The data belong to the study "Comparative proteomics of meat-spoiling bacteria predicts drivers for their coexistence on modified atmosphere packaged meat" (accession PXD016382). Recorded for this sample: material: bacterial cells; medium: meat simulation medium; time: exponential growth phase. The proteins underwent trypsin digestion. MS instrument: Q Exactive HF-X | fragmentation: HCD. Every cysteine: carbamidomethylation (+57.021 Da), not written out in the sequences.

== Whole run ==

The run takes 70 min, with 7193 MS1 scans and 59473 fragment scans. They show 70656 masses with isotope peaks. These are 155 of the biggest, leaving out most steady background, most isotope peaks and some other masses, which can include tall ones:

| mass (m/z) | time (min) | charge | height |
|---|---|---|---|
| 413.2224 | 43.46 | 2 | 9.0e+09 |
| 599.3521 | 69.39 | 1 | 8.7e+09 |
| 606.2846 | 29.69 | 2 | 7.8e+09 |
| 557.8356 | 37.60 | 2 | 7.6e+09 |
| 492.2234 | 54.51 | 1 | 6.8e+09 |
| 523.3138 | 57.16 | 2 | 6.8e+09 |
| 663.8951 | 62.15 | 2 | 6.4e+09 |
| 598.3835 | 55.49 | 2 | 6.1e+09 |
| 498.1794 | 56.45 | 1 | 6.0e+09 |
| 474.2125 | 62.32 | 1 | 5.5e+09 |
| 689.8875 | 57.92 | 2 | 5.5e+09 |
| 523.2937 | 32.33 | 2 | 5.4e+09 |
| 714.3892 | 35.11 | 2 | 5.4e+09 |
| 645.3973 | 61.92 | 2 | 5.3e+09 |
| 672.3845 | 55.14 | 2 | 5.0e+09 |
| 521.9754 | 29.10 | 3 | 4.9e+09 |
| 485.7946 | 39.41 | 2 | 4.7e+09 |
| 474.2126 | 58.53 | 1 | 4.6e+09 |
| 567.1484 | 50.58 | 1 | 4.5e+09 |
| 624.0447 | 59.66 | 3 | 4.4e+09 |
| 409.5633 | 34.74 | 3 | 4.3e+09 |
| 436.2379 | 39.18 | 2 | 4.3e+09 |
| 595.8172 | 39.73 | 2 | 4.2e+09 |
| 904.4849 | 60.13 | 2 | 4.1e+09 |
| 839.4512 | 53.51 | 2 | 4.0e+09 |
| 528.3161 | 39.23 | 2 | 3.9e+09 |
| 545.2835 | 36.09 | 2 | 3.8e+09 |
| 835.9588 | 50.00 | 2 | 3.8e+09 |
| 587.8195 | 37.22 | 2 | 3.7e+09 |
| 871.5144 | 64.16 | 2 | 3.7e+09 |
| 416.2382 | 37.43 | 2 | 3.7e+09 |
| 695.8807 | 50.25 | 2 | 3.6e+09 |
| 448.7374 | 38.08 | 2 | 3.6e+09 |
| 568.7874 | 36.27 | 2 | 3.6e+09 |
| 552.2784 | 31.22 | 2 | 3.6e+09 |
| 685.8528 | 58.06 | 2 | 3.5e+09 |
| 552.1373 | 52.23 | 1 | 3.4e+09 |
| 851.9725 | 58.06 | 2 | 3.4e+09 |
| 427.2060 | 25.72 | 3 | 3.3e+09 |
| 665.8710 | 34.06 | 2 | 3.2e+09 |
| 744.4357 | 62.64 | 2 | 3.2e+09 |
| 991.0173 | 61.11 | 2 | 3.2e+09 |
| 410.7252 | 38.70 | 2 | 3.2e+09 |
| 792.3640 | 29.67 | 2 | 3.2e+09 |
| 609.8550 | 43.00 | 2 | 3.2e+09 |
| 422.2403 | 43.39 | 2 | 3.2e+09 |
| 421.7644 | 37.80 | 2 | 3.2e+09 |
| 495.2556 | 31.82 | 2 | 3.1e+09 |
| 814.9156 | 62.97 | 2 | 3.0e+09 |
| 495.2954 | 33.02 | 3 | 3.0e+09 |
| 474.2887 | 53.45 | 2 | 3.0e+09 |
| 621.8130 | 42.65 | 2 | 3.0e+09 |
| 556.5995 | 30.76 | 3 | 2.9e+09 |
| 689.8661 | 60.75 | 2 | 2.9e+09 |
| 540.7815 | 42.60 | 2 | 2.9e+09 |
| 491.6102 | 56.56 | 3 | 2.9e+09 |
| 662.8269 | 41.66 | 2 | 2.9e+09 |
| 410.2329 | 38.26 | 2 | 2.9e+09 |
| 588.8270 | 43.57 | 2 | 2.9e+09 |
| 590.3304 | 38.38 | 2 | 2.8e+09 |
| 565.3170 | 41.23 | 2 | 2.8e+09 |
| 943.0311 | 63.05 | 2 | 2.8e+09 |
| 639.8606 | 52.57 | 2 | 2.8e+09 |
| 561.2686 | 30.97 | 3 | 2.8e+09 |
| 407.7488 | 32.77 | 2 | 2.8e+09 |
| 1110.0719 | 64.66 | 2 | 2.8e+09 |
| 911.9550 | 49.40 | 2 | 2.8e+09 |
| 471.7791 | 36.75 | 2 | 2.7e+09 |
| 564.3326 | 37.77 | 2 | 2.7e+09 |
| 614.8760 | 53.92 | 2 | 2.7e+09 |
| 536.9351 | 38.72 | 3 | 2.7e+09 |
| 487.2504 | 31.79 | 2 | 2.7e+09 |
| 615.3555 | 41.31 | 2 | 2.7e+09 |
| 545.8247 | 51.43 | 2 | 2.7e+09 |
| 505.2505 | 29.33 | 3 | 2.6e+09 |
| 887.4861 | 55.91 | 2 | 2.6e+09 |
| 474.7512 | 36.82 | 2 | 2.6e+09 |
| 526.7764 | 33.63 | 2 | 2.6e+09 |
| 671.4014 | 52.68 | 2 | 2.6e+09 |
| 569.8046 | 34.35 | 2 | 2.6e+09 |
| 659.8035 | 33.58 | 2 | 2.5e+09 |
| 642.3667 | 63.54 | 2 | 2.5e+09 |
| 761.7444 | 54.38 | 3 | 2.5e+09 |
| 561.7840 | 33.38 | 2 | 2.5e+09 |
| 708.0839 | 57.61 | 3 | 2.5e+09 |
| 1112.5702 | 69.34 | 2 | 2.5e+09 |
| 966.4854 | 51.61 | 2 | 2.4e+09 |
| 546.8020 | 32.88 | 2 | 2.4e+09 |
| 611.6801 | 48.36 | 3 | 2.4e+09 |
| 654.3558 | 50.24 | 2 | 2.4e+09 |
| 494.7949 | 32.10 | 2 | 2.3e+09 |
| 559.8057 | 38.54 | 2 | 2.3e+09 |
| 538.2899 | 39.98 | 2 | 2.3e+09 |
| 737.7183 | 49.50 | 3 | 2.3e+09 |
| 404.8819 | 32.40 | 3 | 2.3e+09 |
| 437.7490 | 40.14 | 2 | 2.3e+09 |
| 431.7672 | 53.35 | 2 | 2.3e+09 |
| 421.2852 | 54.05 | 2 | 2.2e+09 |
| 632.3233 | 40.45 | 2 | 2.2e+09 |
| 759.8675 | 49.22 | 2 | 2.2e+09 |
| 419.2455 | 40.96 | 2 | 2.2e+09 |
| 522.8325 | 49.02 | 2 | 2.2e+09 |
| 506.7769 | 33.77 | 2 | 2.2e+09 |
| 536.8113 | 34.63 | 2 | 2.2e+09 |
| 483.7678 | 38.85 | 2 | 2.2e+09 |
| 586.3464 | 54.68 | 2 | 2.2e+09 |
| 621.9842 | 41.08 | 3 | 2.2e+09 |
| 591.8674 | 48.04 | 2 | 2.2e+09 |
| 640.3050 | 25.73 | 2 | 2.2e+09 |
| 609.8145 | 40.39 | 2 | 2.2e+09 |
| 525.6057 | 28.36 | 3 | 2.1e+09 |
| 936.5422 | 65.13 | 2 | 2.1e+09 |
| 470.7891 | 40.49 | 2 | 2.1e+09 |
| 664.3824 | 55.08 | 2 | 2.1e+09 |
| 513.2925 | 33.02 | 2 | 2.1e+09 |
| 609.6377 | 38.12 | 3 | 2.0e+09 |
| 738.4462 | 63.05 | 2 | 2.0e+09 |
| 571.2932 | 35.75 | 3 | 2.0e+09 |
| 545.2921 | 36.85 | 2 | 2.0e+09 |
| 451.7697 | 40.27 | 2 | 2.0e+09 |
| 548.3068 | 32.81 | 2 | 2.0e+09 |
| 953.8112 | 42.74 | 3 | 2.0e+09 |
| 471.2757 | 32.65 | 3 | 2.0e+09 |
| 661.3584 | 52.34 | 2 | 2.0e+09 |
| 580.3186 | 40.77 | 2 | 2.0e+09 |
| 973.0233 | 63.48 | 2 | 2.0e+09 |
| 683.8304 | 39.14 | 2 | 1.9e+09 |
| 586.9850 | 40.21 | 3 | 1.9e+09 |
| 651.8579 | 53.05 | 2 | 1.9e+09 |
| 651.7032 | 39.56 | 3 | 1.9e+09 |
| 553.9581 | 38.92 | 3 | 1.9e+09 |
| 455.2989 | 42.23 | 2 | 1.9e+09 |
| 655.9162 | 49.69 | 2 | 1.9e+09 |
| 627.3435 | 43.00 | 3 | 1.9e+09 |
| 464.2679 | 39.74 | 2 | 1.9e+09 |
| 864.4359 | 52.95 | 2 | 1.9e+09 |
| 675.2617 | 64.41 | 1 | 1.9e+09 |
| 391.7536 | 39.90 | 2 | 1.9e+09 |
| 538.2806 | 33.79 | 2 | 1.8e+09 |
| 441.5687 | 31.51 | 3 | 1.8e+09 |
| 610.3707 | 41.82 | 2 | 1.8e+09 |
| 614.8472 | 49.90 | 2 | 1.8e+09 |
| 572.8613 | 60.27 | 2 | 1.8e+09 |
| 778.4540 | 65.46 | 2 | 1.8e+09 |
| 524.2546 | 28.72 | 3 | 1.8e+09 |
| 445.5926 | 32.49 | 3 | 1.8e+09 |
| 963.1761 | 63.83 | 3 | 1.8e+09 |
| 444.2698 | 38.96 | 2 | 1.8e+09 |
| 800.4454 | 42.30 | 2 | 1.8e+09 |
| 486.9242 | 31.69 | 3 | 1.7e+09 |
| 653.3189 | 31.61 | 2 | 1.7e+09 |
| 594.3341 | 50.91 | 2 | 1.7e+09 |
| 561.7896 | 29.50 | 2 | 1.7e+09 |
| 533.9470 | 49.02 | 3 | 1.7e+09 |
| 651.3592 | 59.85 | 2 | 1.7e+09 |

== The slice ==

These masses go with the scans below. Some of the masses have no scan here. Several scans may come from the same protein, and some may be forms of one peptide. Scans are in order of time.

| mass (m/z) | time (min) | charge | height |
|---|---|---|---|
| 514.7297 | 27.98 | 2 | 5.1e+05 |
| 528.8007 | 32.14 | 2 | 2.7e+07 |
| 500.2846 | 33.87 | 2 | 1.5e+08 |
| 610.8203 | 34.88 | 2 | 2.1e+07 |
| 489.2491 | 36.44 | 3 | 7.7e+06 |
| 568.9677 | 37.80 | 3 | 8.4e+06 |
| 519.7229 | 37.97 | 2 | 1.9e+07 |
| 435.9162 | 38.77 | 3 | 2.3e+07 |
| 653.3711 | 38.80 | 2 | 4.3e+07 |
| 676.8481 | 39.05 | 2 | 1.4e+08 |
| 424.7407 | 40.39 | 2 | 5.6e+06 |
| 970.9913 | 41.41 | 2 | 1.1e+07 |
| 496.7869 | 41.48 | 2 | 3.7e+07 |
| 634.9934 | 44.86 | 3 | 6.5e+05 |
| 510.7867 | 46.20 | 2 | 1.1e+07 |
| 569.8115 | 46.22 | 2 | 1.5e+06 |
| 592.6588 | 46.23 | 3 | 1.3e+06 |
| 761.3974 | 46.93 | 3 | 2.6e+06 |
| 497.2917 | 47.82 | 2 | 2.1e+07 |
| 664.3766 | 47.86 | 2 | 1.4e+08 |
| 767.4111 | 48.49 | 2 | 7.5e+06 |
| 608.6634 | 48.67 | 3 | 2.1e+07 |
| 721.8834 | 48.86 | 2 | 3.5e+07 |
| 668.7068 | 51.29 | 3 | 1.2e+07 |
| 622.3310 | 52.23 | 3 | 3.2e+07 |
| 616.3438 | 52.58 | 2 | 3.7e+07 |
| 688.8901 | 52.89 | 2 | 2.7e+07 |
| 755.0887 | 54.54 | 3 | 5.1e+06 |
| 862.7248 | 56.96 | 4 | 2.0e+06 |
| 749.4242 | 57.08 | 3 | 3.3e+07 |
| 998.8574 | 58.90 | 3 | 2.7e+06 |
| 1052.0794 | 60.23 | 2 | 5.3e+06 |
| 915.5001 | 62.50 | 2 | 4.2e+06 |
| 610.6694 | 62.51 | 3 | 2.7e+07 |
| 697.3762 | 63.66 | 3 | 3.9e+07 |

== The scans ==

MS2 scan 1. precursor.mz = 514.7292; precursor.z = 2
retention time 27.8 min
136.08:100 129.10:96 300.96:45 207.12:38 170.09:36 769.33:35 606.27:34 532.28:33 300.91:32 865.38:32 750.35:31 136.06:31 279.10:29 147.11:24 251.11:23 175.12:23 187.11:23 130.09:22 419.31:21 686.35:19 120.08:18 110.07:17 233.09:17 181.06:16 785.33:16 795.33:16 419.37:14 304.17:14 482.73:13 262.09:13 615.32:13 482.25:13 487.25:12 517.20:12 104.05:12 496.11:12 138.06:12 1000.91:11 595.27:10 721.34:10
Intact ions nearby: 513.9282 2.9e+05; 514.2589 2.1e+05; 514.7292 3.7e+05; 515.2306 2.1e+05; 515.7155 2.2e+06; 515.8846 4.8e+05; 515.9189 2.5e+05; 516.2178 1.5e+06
Peak annotations: [(136.08, "imm. Y"), (532.28, "y4"), (865.38, "y7"), (750.35, "y6"), (279.10, "b2"), (251.11, "a2"), (175.12, "y1"), (686.35, "y6-CH4SO"), (304.17, "y2"), (104.05, "imm. M")]
Rank 1: YDAM[Oxidation]VEER
How sure: highly likely
Next best: YDSMVEER, less likely
Another sequence also explains some of the peaks.

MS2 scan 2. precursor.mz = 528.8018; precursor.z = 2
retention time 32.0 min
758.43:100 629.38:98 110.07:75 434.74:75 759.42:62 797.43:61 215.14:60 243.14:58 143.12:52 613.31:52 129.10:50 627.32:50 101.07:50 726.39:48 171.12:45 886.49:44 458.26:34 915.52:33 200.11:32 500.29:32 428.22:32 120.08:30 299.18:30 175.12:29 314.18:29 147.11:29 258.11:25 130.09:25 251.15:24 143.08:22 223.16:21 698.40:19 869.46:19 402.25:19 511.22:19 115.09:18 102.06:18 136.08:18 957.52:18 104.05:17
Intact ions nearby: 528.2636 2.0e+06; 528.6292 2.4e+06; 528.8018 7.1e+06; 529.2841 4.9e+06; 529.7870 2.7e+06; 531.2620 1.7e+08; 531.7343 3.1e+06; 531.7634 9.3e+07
Peak annotations: [(758.43, "y7"), (629.38, "y6"), (434.74, "y8-H2O^2+"), (143.12, "a2"), (101.07, "imm. Q"), (171.12, "b2"), (886.49, "y8"), (428.22, "b4"), (299.18, "b3"), (175.12, "y1"), (869.46, "y8-NH3"), (402.25, "y3"), (102.06, "imm. E"), (957.52, "y9")]
Rank 1: VAQEVGANLR
How sure: almost certain

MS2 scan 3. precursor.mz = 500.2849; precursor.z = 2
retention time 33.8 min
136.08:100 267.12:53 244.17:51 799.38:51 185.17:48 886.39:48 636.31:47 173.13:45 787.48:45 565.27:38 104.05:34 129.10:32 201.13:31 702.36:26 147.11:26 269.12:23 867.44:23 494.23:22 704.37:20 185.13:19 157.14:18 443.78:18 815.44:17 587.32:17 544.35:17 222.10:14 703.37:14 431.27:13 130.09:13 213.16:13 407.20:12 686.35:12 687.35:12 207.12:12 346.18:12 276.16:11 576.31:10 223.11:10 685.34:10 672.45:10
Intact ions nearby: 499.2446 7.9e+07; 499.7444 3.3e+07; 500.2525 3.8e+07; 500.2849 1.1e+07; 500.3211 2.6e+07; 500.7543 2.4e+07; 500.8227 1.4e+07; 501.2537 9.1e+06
Peak annotations: [(147.11, "y1"), (185.13, "b2"), (157.14, "a2"), (815.44, "y9"), (587.32, "y7"), (130.09, "y1-NH3")]
Rank 1: IAIDGPASAGK
How sure: highly likely

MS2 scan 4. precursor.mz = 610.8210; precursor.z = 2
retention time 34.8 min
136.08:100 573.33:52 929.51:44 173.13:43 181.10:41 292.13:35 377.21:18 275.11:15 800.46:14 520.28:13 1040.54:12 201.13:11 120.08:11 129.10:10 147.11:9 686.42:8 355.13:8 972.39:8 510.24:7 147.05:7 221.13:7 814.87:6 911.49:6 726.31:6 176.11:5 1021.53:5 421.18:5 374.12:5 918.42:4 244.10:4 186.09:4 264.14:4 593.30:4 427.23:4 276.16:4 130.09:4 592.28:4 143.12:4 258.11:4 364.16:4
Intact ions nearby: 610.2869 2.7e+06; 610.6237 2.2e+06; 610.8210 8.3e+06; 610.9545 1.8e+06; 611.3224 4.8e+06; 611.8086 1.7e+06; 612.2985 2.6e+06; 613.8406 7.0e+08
Peak annotations: [(136.08, "imm. Y"), (573.33, "y5"), (929.51, "y8"), (173.13, "int. VT-CO"), (292.13, "b2"), (377.21, "y3"), (275.11, "b2-NH3"), (800.46, "y7"), (520.28, "y9-H2O^2+"), (1040.54, "y9-NH3"), (201.13, "int. VT"), (129.10, "y1-H2O"), (147.11, "y1"), (686.42, "y6"), (911.49, "y8-H2O"), (421.18, "b3"), (244.10, "int. EN"), (264.14, "a2"), (427.23, "int. PVTE"), (276.16, "y2"), (130.09, "y1-NH3"), (258.11, "int. QE")]
Rank 1: YQENLPVTEK
How sure: almost certain
Likely also present: FTDMSEGYDR, charge 2, m/z 610.76; its peaks: b3 364.16, y4 510.24, y6 726.31, y8 972.39

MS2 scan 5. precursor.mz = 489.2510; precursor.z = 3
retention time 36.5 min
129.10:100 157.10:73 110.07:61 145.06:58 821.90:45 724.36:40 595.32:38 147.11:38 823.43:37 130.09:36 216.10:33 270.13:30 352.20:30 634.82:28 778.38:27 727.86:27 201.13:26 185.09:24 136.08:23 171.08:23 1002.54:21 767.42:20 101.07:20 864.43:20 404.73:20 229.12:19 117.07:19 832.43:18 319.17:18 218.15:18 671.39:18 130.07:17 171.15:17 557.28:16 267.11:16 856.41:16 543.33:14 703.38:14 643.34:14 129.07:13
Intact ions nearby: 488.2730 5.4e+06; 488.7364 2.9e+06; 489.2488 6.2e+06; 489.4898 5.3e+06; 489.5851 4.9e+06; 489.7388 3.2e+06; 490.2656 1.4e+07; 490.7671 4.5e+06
Peak annotations: [(110.07, "imm. H"), (404.73, "y7^2+"), (671.39, "y6"), (543.33, "y5")]
Rank 1: EWNEVHQTGLPR
How sure: highly likely

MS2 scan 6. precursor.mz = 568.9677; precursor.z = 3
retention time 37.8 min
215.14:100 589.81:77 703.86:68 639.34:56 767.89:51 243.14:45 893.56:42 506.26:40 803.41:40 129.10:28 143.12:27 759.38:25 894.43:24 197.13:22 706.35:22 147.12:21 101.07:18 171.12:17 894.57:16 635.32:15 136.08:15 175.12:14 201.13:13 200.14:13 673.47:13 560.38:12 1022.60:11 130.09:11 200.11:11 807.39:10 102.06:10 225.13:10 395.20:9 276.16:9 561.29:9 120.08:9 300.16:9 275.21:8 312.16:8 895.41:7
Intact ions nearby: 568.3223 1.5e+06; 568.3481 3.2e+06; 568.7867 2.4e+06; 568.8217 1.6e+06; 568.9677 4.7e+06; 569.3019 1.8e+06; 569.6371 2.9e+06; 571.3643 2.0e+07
Peak annotations: [(589.81, "y10^2+"), (703.86, "y12^2+"), (639.34, "y11^2+"), (767.89, "y13^2+"), (803.41, "y14^2+"), (143.12, "a2"), (759.38, "y13-NH3^2+"), (101.07, "imm. Q"), (171.12, "b2"), (175.12, "y1"), (200.11, "int. AQ"), (102.06, "imm. E"), (561.29, "y9^2+"), (120.08, "imm. F")]
Rank 1: VAQEVGANLREESFR
How sure: almost certain
Likely also present: LEGYLATIKK, charge 2, m/z 568.35; its peaks: y1 147.12, b2 243.14, y2 275.21, b3 300.16, y5 560.38, y6 673.47, y8 893.56, y9 1022.60

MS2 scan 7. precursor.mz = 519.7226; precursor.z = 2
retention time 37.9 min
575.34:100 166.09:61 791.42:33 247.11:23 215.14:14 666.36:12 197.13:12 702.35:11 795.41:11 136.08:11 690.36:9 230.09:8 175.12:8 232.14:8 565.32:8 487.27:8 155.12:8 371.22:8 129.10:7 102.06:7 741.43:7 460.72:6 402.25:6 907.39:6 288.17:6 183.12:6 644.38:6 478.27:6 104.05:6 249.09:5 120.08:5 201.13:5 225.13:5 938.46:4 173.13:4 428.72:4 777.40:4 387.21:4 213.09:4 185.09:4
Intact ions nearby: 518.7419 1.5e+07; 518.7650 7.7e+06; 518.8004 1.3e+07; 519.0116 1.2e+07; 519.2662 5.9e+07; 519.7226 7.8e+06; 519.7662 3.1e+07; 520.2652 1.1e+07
Peak annotations: [(175.12, "y1"), (907.39, "y7"), (104.05, "imm. M")]
Rank 1: MDDLEEMR
How sure: highly likely

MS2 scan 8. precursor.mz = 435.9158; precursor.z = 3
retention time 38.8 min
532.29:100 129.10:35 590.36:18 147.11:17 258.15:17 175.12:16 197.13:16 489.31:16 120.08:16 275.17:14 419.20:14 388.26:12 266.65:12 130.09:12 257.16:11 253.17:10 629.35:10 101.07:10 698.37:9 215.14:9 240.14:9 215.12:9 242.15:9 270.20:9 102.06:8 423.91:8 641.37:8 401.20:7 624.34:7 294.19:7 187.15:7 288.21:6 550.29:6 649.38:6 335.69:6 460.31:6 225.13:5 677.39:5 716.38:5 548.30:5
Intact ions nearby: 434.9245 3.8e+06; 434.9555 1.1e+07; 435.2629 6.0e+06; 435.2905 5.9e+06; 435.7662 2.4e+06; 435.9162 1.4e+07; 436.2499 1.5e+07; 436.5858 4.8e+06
Peak annotations: [(532.29, "b4"), (129.10, "y1-H2O"), (590.36, "y5"), (147.11, "y1"), (258.15, "y2-NH3"), (197.13, "int. TI-H2O"), (489.31, "y4"), (120.08, "imm. F"), (275.17, "y2"), (388.26, "y3"), (266.65, "b4^2+"), (130.09, "y1-NH3"), (257.16, "y2-H2O"), (253.17, "b2-NH3"), (629.35, "b5"), (101.07, "imm. Q"), (698.37, "b6-H2O"), (215.14, "int. TI"), (242.15, "int. IQ"), (270.20, "b2"), (187.15, "int. TI-CO"), (677.39, "y6"), (716.38, "b6")]
Rank 1: LRFDPSTTIQK
How sure: almost certain

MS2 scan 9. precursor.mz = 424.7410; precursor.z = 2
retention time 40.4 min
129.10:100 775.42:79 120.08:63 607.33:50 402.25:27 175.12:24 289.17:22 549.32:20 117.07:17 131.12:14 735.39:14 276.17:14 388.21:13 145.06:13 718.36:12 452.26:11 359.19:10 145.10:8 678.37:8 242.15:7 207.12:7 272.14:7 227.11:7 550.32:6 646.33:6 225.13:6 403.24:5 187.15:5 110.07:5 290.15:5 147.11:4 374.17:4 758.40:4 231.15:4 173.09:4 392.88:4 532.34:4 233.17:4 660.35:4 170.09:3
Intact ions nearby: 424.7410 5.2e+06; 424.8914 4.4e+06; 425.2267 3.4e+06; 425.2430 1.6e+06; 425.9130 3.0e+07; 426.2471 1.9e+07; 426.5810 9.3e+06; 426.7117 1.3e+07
Peak annotations: [(120.08, "imm. F"), (607.33, "y5"), (175.12, "y1"), (735.39, "y6"), (718.36, "y6-NH3"), (359.19, "y6-H2O^2+"), (242.15, "b2"), (272.14, "y2-H2O"), (225.13, "b2-NH3"), (290.15, "y2")]
Rank 1: IQGFLDR
How sure: highly likely

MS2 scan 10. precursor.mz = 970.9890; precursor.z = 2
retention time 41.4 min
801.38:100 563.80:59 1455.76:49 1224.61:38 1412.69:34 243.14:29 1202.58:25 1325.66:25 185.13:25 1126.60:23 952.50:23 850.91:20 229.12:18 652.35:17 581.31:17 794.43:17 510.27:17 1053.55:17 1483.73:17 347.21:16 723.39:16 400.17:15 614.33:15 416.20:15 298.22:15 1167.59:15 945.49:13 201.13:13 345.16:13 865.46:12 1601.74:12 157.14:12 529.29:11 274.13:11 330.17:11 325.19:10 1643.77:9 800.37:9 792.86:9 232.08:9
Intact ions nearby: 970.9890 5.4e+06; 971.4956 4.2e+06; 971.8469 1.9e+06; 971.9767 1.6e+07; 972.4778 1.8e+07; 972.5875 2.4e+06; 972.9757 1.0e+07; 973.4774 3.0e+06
Peak annotations: [(1224.61, "y13"), (1412.69, "y15"), (1325.66, "y14"), (185.13, "b2"), (952.50, "y10"), (652.35, "y6"), (581.31, "y5"), (794.43, "y8"), (510.27, "y4"), (1053.55, "y11"), (1483.73, "y16"), (347.21, "y3"), (723.39, "y7"), (298.22, "b3"), (1167.59, "y12"), (345.16, "int. ICA"), (865.46, "y9"), (157.14, "a2"), (529.29, "b5"), (274.13, "int. IC"), (1643.77, "y17"), (232.08, "int. CA")]
Rank 1: AIICASTGNTSAAAAAYATR
How sure: almost certain

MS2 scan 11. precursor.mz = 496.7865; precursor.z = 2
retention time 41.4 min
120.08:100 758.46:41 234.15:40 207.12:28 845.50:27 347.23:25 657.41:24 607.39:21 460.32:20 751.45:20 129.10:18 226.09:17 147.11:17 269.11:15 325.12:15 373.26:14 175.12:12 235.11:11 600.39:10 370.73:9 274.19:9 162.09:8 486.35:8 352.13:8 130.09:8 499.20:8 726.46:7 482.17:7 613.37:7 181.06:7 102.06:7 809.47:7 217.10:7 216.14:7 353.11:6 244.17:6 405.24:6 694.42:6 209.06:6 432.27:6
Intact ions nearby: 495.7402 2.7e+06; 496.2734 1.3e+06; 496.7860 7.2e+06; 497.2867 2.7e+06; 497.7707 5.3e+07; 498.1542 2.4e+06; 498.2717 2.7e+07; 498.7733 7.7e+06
Peak annotations: [(120.08, "imm. F"), (758.46, "y7"), (207.12, "a2"), (845.50, "y8"), (657.41, "y6"), (373.26, "y3"), (175.12, "y1"), (235.11, "b2"), (600.39, "y5"), (370.73, "y7-H2O^2+"), (274.19, "y2"), (486.35, "y4"), (217.10, "b2-H2O")]
Rank 1: FSTGNLVVR
How sure: almost certain
Likely also present: ENGSFLLSK, charge 2, m/z 497.77; its peaks: y1 147.11, y2 234.15, y3 347.23, y4 460.32, y5 607.39, y6 694.42, y7 751.45

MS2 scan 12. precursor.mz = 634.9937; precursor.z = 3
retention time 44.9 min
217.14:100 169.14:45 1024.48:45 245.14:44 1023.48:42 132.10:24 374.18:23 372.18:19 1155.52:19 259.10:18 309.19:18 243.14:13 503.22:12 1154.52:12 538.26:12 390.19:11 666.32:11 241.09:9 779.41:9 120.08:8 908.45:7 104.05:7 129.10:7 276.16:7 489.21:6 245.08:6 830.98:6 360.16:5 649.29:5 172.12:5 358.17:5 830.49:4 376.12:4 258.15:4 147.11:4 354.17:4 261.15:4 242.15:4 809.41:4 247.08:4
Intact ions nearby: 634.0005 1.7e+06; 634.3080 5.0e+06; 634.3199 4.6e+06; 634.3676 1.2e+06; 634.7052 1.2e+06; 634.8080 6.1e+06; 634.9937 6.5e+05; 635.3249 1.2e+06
Peak annotations: [(908.45, "b9-H2O"), (147.11, "y1"), (809.41, "y15^2+")]
Rank 1: IGNPASWSLAEAARDESK picked at isotope +1
How sure: less likely

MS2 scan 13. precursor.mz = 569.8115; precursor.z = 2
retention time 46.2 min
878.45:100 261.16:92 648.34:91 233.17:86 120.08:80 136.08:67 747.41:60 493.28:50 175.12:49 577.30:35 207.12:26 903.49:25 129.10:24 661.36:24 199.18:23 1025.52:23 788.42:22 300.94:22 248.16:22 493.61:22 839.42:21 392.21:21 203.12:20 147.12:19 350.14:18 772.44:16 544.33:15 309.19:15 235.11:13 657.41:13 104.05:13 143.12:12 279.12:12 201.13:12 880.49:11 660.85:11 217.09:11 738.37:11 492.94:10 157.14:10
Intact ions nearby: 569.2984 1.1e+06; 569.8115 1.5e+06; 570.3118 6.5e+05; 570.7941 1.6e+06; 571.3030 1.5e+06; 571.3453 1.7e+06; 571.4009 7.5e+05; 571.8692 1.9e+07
Peak annotations: [(878.45, "y8"), (261.16, "b2"), (648.34, "y6"), (233.17, "a2"), (120.08, "imm. F"), (747.41, "y7"), (175.12, "y1"), (577.30, "y5"), (1025.52, "y9"), (392.21, "b3"), (104.05, "imm. M"), (279.12, "int. FM"), (217.09, "int. SE")]
Rank 1: IFMVASVSER
How sure: highly likely
Likely also present: YADMLQIGAR, charge 2, m/z 569.30; its peaks: b2 235.11, b3 350.14, y5 544.33, y6 657.41, y8 903.49

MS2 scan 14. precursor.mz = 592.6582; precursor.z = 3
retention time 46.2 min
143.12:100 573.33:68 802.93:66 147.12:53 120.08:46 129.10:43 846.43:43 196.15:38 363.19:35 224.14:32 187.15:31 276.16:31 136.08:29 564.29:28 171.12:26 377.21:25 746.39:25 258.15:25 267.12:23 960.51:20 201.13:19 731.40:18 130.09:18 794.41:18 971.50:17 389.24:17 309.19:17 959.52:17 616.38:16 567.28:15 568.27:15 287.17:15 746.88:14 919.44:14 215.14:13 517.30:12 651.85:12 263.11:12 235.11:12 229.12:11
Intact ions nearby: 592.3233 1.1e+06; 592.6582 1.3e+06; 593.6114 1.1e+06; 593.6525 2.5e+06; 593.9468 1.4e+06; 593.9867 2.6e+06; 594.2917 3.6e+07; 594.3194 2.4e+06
Peak annotations: [(143.12, "a2"), (573.33, "y5"), (802.93, "y13^2+"), (147.12, "y1"), (129.10, "y1-H2O"), (276.16, "y2"), (136.08, "imm. Y"), (171.12, "b2"), (377.21, "y3"), (746.39, "y12^2+"), (258.15, "y2-H2O"), (201.13, "int. VT"), (130.09, "y1-NH3"), (794.41, "y13-NH3^2+"), (287.17, "y5^2+"), (229.12, "int. LD")]
Rank 1: GLLDRYQENLPVTEK picked at isotope +1
How sure: almost certain

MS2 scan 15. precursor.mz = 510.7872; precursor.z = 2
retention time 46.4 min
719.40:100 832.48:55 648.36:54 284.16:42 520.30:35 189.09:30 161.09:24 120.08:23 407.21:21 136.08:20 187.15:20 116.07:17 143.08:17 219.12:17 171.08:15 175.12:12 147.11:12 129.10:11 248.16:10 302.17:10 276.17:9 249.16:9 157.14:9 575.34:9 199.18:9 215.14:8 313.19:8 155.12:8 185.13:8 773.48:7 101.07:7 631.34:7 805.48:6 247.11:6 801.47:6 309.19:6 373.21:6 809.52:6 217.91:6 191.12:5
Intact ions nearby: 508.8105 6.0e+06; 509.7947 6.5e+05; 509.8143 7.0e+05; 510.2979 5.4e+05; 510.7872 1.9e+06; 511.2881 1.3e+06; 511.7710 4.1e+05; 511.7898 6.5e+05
Peak annotations: [(719.40, "y6"), (832.48, "y7"), (648.36, "y5"), (284.16, "b3-H2O"), (520.30, "y4"), (189.09, "b2"), (161.09, "a2"), (407.21, "y3"), (187.15, "int. TL-CO"), (171.08, "b2-H2O"), (175.12, "y1"), (302.17, "b3"), (276.17, "y2"), (157.14, "int. LA-CO"), (215.14, "int. TL"), (313.19, "int. LAQ"), (185.13, "int. LA"), (101.07, "imm. Q"), (373.21, "b4")]
Rank 1: STLAQLMTR
How sure: almost certain

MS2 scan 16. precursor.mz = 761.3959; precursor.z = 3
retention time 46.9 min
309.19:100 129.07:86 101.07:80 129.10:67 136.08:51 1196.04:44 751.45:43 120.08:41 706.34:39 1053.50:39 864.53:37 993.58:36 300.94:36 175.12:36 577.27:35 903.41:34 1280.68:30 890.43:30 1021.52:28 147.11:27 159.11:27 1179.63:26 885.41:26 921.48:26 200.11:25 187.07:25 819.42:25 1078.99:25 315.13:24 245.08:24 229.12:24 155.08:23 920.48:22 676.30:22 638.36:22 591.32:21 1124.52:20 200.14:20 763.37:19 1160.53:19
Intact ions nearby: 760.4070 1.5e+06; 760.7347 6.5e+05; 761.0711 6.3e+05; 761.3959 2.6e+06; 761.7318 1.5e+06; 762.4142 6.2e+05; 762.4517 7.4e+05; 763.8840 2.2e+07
Peak annotations: [(129.10, "y1-H2O"), (136.08, "imm. Y"), (751.45, "y6"), (864.53, "y7"), (993.58, "y8"), (903.41, "b9"), (1280.68, "y11"), (147.11, "y1"), (1179.63, "y10"), (885.41, "b9-H2O"), (245.08, "b2"), (638.36, "y5")]
Rank 1: DESKGAIDSVTDAEIIEAYKK
How sure: highly likely

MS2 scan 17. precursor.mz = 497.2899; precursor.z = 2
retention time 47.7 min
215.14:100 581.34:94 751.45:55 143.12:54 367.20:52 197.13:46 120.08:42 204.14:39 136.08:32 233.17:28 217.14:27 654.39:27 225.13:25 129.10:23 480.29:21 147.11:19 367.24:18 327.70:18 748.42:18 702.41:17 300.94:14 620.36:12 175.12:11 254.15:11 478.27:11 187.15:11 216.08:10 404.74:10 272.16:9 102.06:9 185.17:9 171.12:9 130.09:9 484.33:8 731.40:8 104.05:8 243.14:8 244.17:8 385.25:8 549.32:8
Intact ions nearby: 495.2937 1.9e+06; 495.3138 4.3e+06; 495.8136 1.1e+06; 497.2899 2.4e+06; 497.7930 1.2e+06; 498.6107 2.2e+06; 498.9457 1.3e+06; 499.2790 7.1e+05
Peak annotations: [(215.14, "a2"), (581.34, "y5"), (751.45, "y7"), (143.12, "int. LG-CO"), (204.14, "y2"), (136.08, "imm. Y"), (225.13, "b2-H2O"), (129.10, "y1-H2O"), (480.29, "y4"), (147.11, "y1"), (272.16, "a3"), (102.06, "a1"), (171.12, "int. LG"), (130.09, "y1-NH3"), (243.14, "b2"), (385.25, "int. LGIT")]
Rank 1: ELGITLYGK
How sure: almost certain

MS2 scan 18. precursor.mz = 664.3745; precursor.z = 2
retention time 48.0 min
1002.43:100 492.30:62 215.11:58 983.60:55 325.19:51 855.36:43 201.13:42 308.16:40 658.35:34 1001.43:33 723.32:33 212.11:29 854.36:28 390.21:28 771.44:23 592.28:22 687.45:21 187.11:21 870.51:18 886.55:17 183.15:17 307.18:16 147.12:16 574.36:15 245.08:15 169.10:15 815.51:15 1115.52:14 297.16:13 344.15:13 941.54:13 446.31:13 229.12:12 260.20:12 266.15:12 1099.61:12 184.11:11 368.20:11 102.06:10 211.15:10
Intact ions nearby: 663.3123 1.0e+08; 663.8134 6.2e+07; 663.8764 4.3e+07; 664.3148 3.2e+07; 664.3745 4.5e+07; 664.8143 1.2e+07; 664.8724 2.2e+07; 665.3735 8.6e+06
Peak annotations: [(492.30, "y9^2+"), (215.11, "b2"), (983.60, "y9"), (687.45, "y6"), (187.11, "a2"), (886.55, "y8"), (147.12, "y1"), (574.36, "y5"), (815.51, "y7"), (297.16, "int. PAQ"), (344.15, "b3"), (260.20, "y2"), (102.06, "imm. E")]
Rank 1: VDEPAQLQSVLK picked at isotope +1
How sure: highly likely
Next best: DIGTAVLPDAEVK, less likely
Another sequence also explains some of the peaks.
Likely also present: NPIFMMSDSGAR, charge 2, m/z 663.31; its peaks: b2 212.11, b3 325.19, y4 390.21, y6 592.28, y7 723.32, y8 854.36, y9 1001.43

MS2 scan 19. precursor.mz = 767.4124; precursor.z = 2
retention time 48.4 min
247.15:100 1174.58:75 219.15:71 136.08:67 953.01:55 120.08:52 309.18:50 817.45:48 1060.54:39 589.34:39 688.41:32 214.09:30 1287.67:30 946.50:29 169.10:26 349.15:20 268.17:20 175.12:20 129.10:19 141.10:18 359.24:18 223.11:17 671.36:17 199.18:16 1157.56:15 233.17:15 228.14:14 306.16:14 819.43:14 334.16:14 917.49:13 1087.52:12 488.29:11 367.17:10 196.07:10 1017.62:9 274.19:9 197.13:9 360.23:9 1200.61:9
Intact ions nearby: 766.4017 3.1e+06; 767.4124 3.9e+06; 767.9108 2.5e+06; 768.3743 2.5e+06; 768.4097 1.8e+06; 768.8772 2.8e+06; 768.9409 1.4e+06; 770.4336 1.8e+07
Peak annotations: [(247.15, "b2"), (1174.58, "y10"), (219.15, "a2"), (120.08, "imm. F"), (817.45, "y7"), (1060.54, "y9"), (589.34, "y5"), (688.41, "y6"), (1287.67, "y11"), (946.50, "y8"), (175.12, "y1"), (359.24, "y3"), (1157.56, "b10-H2O"), (228.14, "int. IN"), (488.29, "y4"), (360.23, "b3")]
Rank 1: VFINNEEVTEAIR
How sure: almost certain

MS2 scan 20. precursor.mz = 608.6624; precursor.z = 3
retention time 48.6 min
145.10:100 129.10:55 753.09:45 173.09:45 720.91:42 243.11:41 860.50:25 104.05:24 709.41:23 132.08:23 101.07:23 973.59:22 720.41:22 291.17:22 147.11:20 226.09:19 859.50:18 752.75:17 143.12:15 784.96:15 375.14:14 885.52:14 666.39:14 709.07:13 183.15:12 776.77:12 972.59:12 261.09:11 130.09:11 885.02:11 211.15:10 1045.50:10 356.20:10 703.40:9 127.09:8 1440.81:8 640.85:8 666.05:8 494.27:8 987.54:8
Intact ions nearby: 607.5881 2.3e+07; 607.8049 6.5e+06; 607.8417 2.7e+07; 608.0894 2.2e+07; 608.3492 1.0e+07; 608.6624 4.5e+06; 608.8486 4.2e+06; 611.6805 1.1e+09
Peak annotations: [(101.07, "a2"), (147.11, "y1"), (130.09, "y1-NH3"), (640.85, "y11^2+")]
Rank 1: GAIDSVTDAEIIEAYKK picked at isotope +1
How sure: about even

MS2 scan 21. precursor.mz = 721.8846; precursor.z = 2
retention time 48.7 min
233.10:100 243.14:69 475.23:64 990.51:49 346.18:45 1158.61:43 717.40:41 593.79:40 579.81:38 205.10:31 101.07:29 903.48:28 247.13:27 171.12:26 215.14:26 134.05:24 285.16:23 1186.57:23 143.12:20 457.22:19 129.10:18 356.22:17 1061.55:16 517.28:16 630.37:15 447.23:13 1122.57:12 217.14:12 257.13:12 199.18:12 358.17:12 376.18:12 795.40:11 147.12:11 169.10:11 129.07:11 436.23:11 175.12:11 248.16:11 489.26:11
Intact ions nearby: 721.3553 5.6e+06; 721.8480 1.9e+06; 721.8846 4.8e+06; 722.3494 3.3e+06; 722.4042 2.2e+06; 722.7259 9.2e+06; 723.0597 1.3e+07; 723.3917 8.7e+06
Peak annotations: [(990.51, "y9"), (1158.61, "y11"), (717.40, "y7"), (579.81, "y11^2+"), (903.48, "y8"), (171.12, "b2"), (285.16, "b3"), (143.12, "a2"), (1061.55, "y10"), (517.28, "y5"), (630.37, "y6"), (436.23, "b5-NH3"), (175.12, "y1")]
Rank 1: IGNPASWSLAEAAR
How sure: almost certain

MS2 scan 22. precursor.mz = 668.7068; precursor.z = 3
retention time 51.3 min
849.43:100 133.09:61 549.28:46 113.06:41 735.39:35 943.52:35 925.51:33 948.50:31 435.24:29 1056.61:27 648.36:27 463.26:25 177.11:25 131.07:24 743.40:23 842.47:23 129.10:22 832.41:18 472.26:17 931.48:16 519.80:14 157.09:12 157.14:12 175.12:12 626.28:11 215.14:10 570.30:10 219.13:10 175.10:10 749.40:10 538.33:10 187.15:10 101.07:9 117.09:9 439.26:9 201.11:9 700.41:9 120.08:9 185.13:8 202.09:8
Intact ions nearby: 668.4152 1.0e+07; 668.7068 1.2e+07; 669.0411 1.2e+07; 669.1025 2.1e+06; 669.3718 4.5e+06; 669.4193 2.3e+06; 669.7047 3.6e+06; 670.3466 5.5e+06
Peak annotations: [(849.43, "y7"), (549.28, "y4"), (735.39, "y6"), (943.52, "b9"), (925.51, "b9-H2O"), (948.50, "y8"), (435.24, "y3"), (1056.61, "b10"), (648.36, "y5"), (463.26, "b9-H2O^2+"), (743.40, "b7"), (842.47, "b8"), (832.41, "y7-NH3"), (472.26, "b9^2+"), (931.48, "y8-NH3"), (519.80, "b10-H2O^2+"), (157.14, "int. LA-CO"), (175.12, "y1"), (215.14, "int. TL"), (187.15, "int. TL-CO"), (185.13, "int. LA"), (202.09, "int. NS")]
Rank 1: KLAETEAVTLVNSVNPYR
How sure: almost certain

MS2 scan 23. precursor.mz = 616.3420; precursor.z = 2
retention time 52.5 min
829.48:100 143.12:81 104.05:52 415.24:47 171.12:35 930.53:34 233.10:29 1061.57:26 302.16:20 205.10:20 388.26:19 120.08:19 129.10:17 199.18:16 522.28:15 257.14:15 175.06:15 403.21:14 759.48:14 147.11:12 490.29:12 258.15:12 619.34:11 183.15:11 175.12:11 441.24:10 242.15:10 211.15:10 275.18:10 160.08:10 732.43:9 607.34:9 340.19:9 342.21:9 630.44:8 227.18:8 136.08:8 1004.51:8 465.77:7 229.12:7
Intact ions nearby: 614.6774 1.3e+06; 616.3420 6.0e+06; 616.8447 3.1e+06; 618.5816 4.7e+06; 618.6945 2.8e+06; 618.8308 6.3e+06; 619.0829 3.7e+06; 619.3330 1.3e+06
Peak annotations: [(829.48, "y7"), (143.12, "a2"), (104.05, "imm. M"), (415.24, "y7^2+"), (171.12, "b2"), (930.53, "y8"), (233.10, "int. MT"), (1061.57, "y9"), (302.16, "b3"), (205.10, "int. MT-CO"), (129.10, "y1-H2O"), (522.28, "y9-H2O^2+"), (403.21, "b4"), (147.11, "y1"), (490.29, "y4"), (258.15, "y2-H2O"), (619.34, "y5"), (183.15, "int. PL-CO"), (441.24, "int. TPLE"), (211.15, "int. PL"), (732.43, "y6"), (607.34, "p-H2O^2+"), (340.19, "int. PLE"), (465.77, "y8^2+")]
Rank 1: GIMTPLETIEK
How sure: almost certain

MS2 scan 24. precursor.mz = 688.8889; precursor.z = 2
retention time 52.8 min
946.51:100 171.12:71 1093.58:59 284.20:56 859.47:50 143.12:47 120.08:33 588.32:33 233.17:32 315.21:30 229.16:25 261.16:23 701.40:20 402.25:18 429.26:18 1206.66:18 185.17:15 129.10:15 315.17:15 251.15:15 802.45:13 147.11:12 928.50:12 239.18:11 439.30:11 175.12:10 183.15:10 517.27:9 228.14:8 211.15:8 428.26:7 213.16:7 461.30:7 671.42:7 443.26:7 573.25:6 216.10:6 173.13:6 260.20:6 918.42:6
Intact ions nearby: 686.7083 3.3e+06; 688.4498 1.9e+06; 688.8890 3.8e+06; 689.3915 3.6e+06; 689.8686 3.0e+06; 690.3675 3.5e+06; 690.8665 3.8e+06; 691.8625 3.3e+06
Peak annotations: [(946.51, "y9"), (171.12, "b2"), (1093.58, "y10"), (284.20, "b3"), (859.47, "y8"), (143.12, "a2"), (120.08, "imm. F"), (588.32, "y5"), (233.17, "int. LF-CO"), (261.16, "int. LF"), (701.40, "y6"), (402.25, "y3"), (1206.66, "y11"), (185.17, "int. VL-CO"), (802.45, "y7"), (928.50, "y9-H2O"), (175.12, "y1"), (228.14, "int. NI"), (213.16, "int. VL")]
Rank 1: AVLFSGTIADNIR
How sure: almost certain

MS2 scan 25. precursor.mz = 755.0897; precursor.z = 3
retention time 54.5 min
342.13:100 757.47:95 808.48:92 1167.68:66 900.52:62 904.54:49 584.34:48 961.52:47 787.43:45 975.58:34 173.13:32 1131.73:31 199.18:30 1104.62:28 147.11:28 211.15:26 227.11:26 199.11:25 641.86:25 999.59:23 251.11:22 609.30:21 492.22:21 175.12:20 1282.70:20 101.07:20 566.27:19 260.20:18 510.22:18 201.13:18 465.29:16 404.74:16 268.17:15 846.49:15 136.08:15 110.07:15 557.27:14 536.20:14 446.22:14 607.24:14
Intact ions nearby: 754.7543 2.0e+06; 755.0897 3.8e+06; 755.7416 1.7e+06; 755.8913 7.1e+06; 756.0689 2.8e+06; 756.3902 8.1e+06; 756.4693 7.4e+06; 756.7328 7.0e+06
Peak annotations: -
Rank 1: unknown

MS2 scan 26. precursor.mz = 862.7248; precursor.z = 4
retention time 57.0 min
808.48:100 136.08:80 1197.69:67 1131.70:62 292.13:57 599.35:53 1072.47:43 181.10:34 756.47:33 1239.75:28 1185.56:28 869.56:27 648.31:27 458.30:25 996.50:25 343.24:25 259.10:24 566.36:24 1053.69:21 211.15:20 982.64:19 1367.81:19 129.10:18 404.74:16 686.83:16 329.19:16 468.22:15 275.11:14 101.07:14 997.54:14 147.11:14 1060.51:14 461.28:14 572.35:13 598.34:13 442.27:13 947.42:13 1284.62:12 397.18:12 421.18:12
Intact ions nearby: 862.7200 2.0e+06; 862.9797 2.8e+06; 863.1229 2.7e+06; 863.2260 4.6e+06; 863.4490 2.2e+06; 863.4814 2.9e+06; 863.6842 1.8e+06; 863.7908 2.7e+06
Compared with scan 4, the neutral mass is about 2227.24 Da heavier. Recurring here: that scan's b2, b3 and y1.
Peak annotations: [(808.48, "y7"), (136.08, "imm. Y"), (1131.70, "y10"), (292.13, "b2"), (648.31, "b5"), (566.36, "y10^2+"), (211.15, "int. LP"), (129.10, "y1-H2O"), (404.74, "y7^2+"), (275.11, "b2-NH3"), (101.07, "imm. Q"), (147.11, "y1"), (461.28, "y8^2+"), (598.34, "y5"), (421.18, "b3")]
Rank 1: YQENLPVTEKTPMISLAEGNTPLIPLHNLSK
How sure: highly likely

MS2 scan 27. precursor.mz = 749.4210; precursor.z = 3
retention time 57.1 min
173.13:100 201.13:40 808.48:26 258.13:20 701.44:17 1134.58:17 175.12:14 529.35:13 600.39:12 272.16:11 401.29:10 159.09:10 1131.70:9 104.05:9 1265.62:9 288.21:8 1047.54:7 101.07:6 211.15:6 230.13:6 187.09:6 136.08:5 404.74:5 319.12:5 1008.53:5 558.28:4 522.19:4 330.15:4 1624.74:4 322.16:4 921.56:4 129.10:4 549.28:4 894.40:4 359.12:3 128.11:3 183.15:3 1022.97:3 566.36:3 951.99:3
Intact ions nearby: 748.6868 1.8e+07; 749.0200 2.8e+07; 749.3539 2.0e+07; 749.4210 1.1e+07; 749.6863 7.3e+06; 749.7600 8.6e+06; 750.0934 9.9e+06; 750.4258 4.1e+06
Against scan 26, the neutral mass is about 1201.63 Da lighter. The peaks in common include scan 26's y7, y7^2+, y10 and y10^2+.
Peak annotations: [(808.48, "y7"), (1131.70, "y10"), (104.05, "imm. M"), (404.74, "y7^2+"), (330.15, "b3"), (921.56, "y8"), (129.10, "y1-H2O"), (566.36, "y10^2+")]
Rank 1: TPMISLAEGNTPLIPLHNLSK
How sure: about even

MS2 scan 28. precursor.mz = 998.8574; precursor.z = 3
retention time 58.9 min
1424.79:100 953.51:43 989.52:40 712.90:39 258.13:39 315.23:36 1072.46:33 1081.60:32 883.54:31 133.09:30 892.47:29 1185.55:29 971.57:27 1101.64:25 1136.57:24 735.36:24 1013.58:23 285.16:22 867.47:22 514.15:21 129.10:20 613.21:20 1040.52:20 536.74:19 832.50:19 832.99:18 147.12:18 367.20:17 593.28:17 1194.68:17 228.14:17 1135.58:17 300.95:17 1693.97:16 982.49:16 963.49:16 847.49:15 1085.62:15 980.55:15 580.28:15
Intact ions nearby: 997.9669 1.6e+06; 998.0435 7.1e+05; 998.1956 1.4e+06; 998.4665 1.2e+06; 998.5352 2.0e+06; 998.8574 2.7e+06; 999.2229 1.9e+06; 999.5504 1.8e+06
Peak annotations: [(1424.79, "y13"), (712.90, "y13^2+"), (1072.46, "b11"), (1185.55, "b12"), (971.57, "y9"), (735.36, "b15^2+"), (285.16, "int. VQG"), (536.74, "b11^2+"), (593.28, "b12^2+"), (1085.62, "y10")]
Rank 1: MHGFEAEGAAAIVQGVPIENPETIATAIR picked at isotope +2
How sure: about even

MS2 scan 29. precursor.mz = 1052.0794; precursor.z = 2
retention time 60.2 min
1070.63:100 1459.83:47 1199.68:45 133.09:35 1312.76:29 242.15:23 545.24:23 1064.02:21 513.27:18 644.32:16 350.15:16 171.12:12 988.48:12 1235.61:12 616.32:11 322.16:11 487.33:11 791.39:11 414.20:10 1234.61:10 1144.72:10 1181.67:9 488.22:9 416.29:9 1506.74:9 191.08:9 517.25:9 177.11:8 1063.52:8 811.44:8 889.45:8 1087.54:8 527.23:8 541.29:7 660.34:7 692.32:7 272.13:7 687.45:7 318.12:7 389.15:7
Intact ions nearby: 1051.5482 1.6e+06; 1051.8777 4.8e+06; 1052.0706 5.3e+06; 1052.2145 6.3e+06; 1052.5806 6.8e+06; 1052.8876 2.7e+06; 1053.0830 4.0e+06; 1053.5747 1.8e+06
Peak annotations: [(1070.63, "y12"), (1459.83, "y15"), (1199.68, "y13"), (1312.76, "y14"), (242.15, "b3"), (545.24, "b6"), (644.32, "b7"), (171.12, "b2"), (616.32, "a7"), (487.33, "y5"), (791.39, "b8"), (1181.67, "y13-H2O"), (488.22, "b5"), (416.29, "y4"), (517.25, "a6"), (527.23, "b6-H2O"), (272.13, "int. DGV"), (687.45, "y7"), (318.12, "int. AMD"), (389.15, "int. AAMD")]
Rank 1: VAAMDGVFIEPGSAASLAGVIK
How sure: almost certain

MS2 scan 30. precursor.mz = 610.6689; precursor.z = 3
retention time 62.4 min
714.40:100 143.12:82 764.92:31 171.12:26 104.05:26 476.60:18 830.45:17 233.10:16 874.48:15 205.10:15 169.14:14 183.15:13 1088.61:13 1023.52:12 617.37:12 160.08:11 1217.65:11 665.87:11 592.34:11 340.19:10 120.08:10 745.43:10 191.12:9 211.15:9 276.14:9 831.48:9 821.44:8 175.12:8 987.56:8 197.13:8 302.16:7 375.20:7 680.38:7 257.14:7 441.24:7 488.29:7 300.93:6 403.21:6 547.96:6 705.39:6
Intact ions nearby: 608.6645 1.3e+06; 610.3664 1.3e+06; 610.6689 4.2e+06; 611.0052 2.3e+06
Relative to scan 23, this peptide measures about 598.32 Da heavier. Shared peaks include that scan's b2, b3 and b4. Moved by the same mass, divided by the ion's charge: scan 23's y1 to 745.43 (y6 here), y4 to 1088.61 (y9 here), y5 to 1217.65 (y10 here), y7^2+ to 714.40 (y12^2+ here), y8^2+ to 764.92 (y13^2+ here).
Peak annotations: [(714.40, "y12^2+"), (143.12, "a2"), (764.92, "y13^2+"), (171.12, "b2"), (104.05, "imm. M"), (830.45, "y14^2+"), (233.10, "int. MT"), (874.48, "y7"), (205.10, "int. MT-CO"), (183.15, "int. PL-CO"), (1088.61, "y9"), (1217.65, "y10"), (665.87, "y11^2+"), (340.19, "int. PLE"), (745.43, "y6"), (211.15, "int. PL"), (821.44, "y14-H2O^2+"), (175.12, "y1"), (987.56, "y8"), (302.16, "b3"), (375.20, "y3"), (441.24, "int. TPLE"), (488.29, "y4"), (403.21, "b4"), (705.39, "y12-H2O^2+")]
Rank 1: GIMTPLETIEKEIAER
How sure: almost certain

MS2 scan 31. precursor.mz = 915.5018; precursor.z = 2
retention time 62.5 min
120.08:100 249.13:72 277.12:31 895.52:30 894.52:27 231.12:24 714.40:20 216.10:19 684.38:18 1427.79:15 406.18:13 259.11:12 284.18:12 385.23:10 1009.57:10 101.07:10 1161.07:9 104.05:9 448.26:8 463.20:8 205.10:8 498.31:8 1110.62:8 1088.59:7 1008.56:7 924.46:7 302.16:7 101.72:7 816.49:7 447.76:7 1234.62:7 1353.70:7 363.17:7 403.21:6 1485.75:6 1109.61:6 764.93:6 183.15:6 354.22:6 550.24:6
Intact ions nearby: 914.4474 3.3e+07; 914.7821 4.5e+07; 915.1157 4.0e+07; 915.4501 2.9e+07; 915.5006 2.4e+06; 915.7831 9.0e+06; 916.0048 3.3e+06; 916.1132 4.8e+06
The same neutral mass as scan 30, in a different charge state and at about the same time. Shared peaks include scan 30's b3, b4, y12^2+ and y13^2+.
Peak annotations: [(714.40, "y12^2+"), (1427.79, "y12"), (104.05, "imm. M"), (302.16, "b3"), (403.21, "b4"), (764.93, "y13^2+")]
Rank 1: GIMTPLETIEKEIAER
How sure: about even

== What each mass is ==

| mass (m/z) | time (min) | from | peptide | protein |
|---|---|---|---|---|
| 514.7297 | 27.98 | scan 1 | YDAM[Oxidation]VEER | ABC transporter ATP-binding protein/permease (A0AAW8RHD1) |
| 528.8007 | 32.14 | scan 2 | VAQEVGANLR | ABC transporter ATP-binding protein/permease (A0AAW8RHD1) |
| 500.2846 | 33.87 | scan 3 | IAIDGPASAGK | cmk |
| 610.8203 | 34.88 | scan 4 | YQENLPVTEK | Threonine synthase (A0A7Z8G589) |
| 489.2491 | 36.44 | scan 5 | EWNEVHQTGLPR | Threonine synthase (A0A7Z8G589) |
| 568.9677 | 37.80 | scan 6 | VAQEVGANLREESFR | ABC transporter ATP-binding protein/permease (A0AAW8RHD1) |
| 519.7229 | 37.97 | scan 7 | MDDLEEMR | Threonine synthase (A0A7Z8G589) |
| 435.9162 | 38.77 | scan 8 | LRFDPSTTIQK | cmk |
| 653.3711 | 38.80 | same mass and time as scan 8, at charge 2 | LRFDPSTTIQK | cmk |
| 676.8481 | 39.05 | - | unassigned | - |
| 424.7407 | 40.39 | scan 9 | IQGFLDR | ABC transporter ATP-binding protein/permease (A0AAW8RHD1) |
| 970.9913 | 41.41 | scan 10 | AIICASTGNTSAAAAAYATR | Threonine synthase (A0A7Z8G589) |
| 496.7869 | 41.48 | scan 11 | FSTGNLVVR | ABC transporter ATP-binding protein/permease (A0AAW8RHD1) |
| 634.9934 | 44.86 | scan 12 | IGNPASWSLAEAARDESK picked at isotope +1 (only a guess) | Threonine synthase (A0A7Z8G589), if the peptide is right |
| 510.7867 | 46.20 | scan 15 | STLAQLMTR | ABC transporter ATP-binding protein/permease (A0AAW8RHD1) |
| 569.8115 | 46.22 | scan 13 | IFMVASVSER | cmk |
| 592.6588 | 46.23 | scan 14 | GLLDRYQENLPVTEK picked at isotope +1 | Threonine synthase (A0A7Z8G589) |
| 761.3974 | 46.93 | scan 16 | DESKGAIDSVTDAEIIEAYKK | Threonine synthase (A0A7Z8G589) |
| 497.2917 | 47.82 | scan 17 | ELGITLYGK | Threonine synthase (A0A7Z8G589) |
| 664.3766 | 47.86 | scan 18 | VDEPAQLQSVLK picked at isotope +1 | Acetolactate synthase AlsS (A0A5F0MCT4) |
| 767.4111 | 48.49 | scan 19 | VFINNEEVTEAIR | cmk |
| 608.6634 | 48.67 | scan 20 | GAIDSVTDAEIIEAYKK picked at isotope +1 (uncertain) | Threonine synthase (A0A7Z8G589), if the peptide is right |
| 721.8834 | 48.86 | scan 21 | IGNPASWSLAEAAR | Threonine synthase (A0A7Z8G589) |
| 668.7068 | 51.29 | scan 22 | KLAETEAVTLVNSVNPYR | Threonine synthase (A0A7Z8G589) |
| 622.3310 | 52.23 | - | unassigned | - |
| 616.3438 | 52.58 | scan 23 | GIMTPLETIEK | cmk |
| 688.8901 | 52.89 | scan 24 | AVLFSGTIADNIR | ABC transporter ATP-binding protein/permease (A0AAW8RHD1) |
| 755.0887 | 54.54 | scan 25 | unassigned | - |
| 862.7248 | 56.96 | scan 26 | YQENLPVTEKTPMISLAEGNTPLIPLHNLSK | Threonine synthase (A0A7Z8G589) |
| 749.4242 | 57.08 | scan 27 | TPMISLAEGNTPLIPLHNLSK (uncertain) | Threonine synthase (A0A7Z8G589), if the peptide is right |
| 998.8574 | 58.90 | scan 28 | MHGFEAEGAAAIVQGVPIENPETIATAIR picked at isotope +2 (uncertain) | Threonine synthase (A0A7Z8G589), if the peptide is right |
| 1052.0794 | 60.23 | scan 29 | VAAMDGVFIEPGSAASLAGVIK | Threonine synthase (A0A7Z8G589) |
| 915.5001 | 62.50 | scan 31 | GIMTPLETIEKEIAER (uncertain) | cmk, if the peptide is right |
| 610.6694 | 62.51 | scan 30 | GIMTPLETIEKEIAER | cmk |
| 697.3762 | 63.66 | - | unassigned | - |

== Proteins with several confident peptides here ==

- Scans 1, 2, 6, 9, 11, 15 and 24: 7 peptides of ABC transporter ATP-binding protein/permease (MX635_11705, A0AAW8RHD1). These scans cover residues 79-93, 106-114, 183-189, 371-379, 414-426 and 457-464 of its 575 residues.
- Scans 3, 8, 13, 19, 23 and 30: 6 peptides of Cytidylate kinase (cmk, A0A7Z8CXC5). These scans cover residues 8-18, 69-92, 145-154 and 166-181 of its 224 residues. Scan 31 may belong here too.
- Scans 4, 5, 7, 10, 14, 16, 17, 21, 22, 26 and 29: 11 peptides of Threonine synthase (CKN69_07980, A0A7Z8G589). These scans cover residues 4-48, 77-96, 141-158, 199-210, 240-296 and 335-342 of its 352 residues. Scans 12, 20, 27 and 28 may belong here too.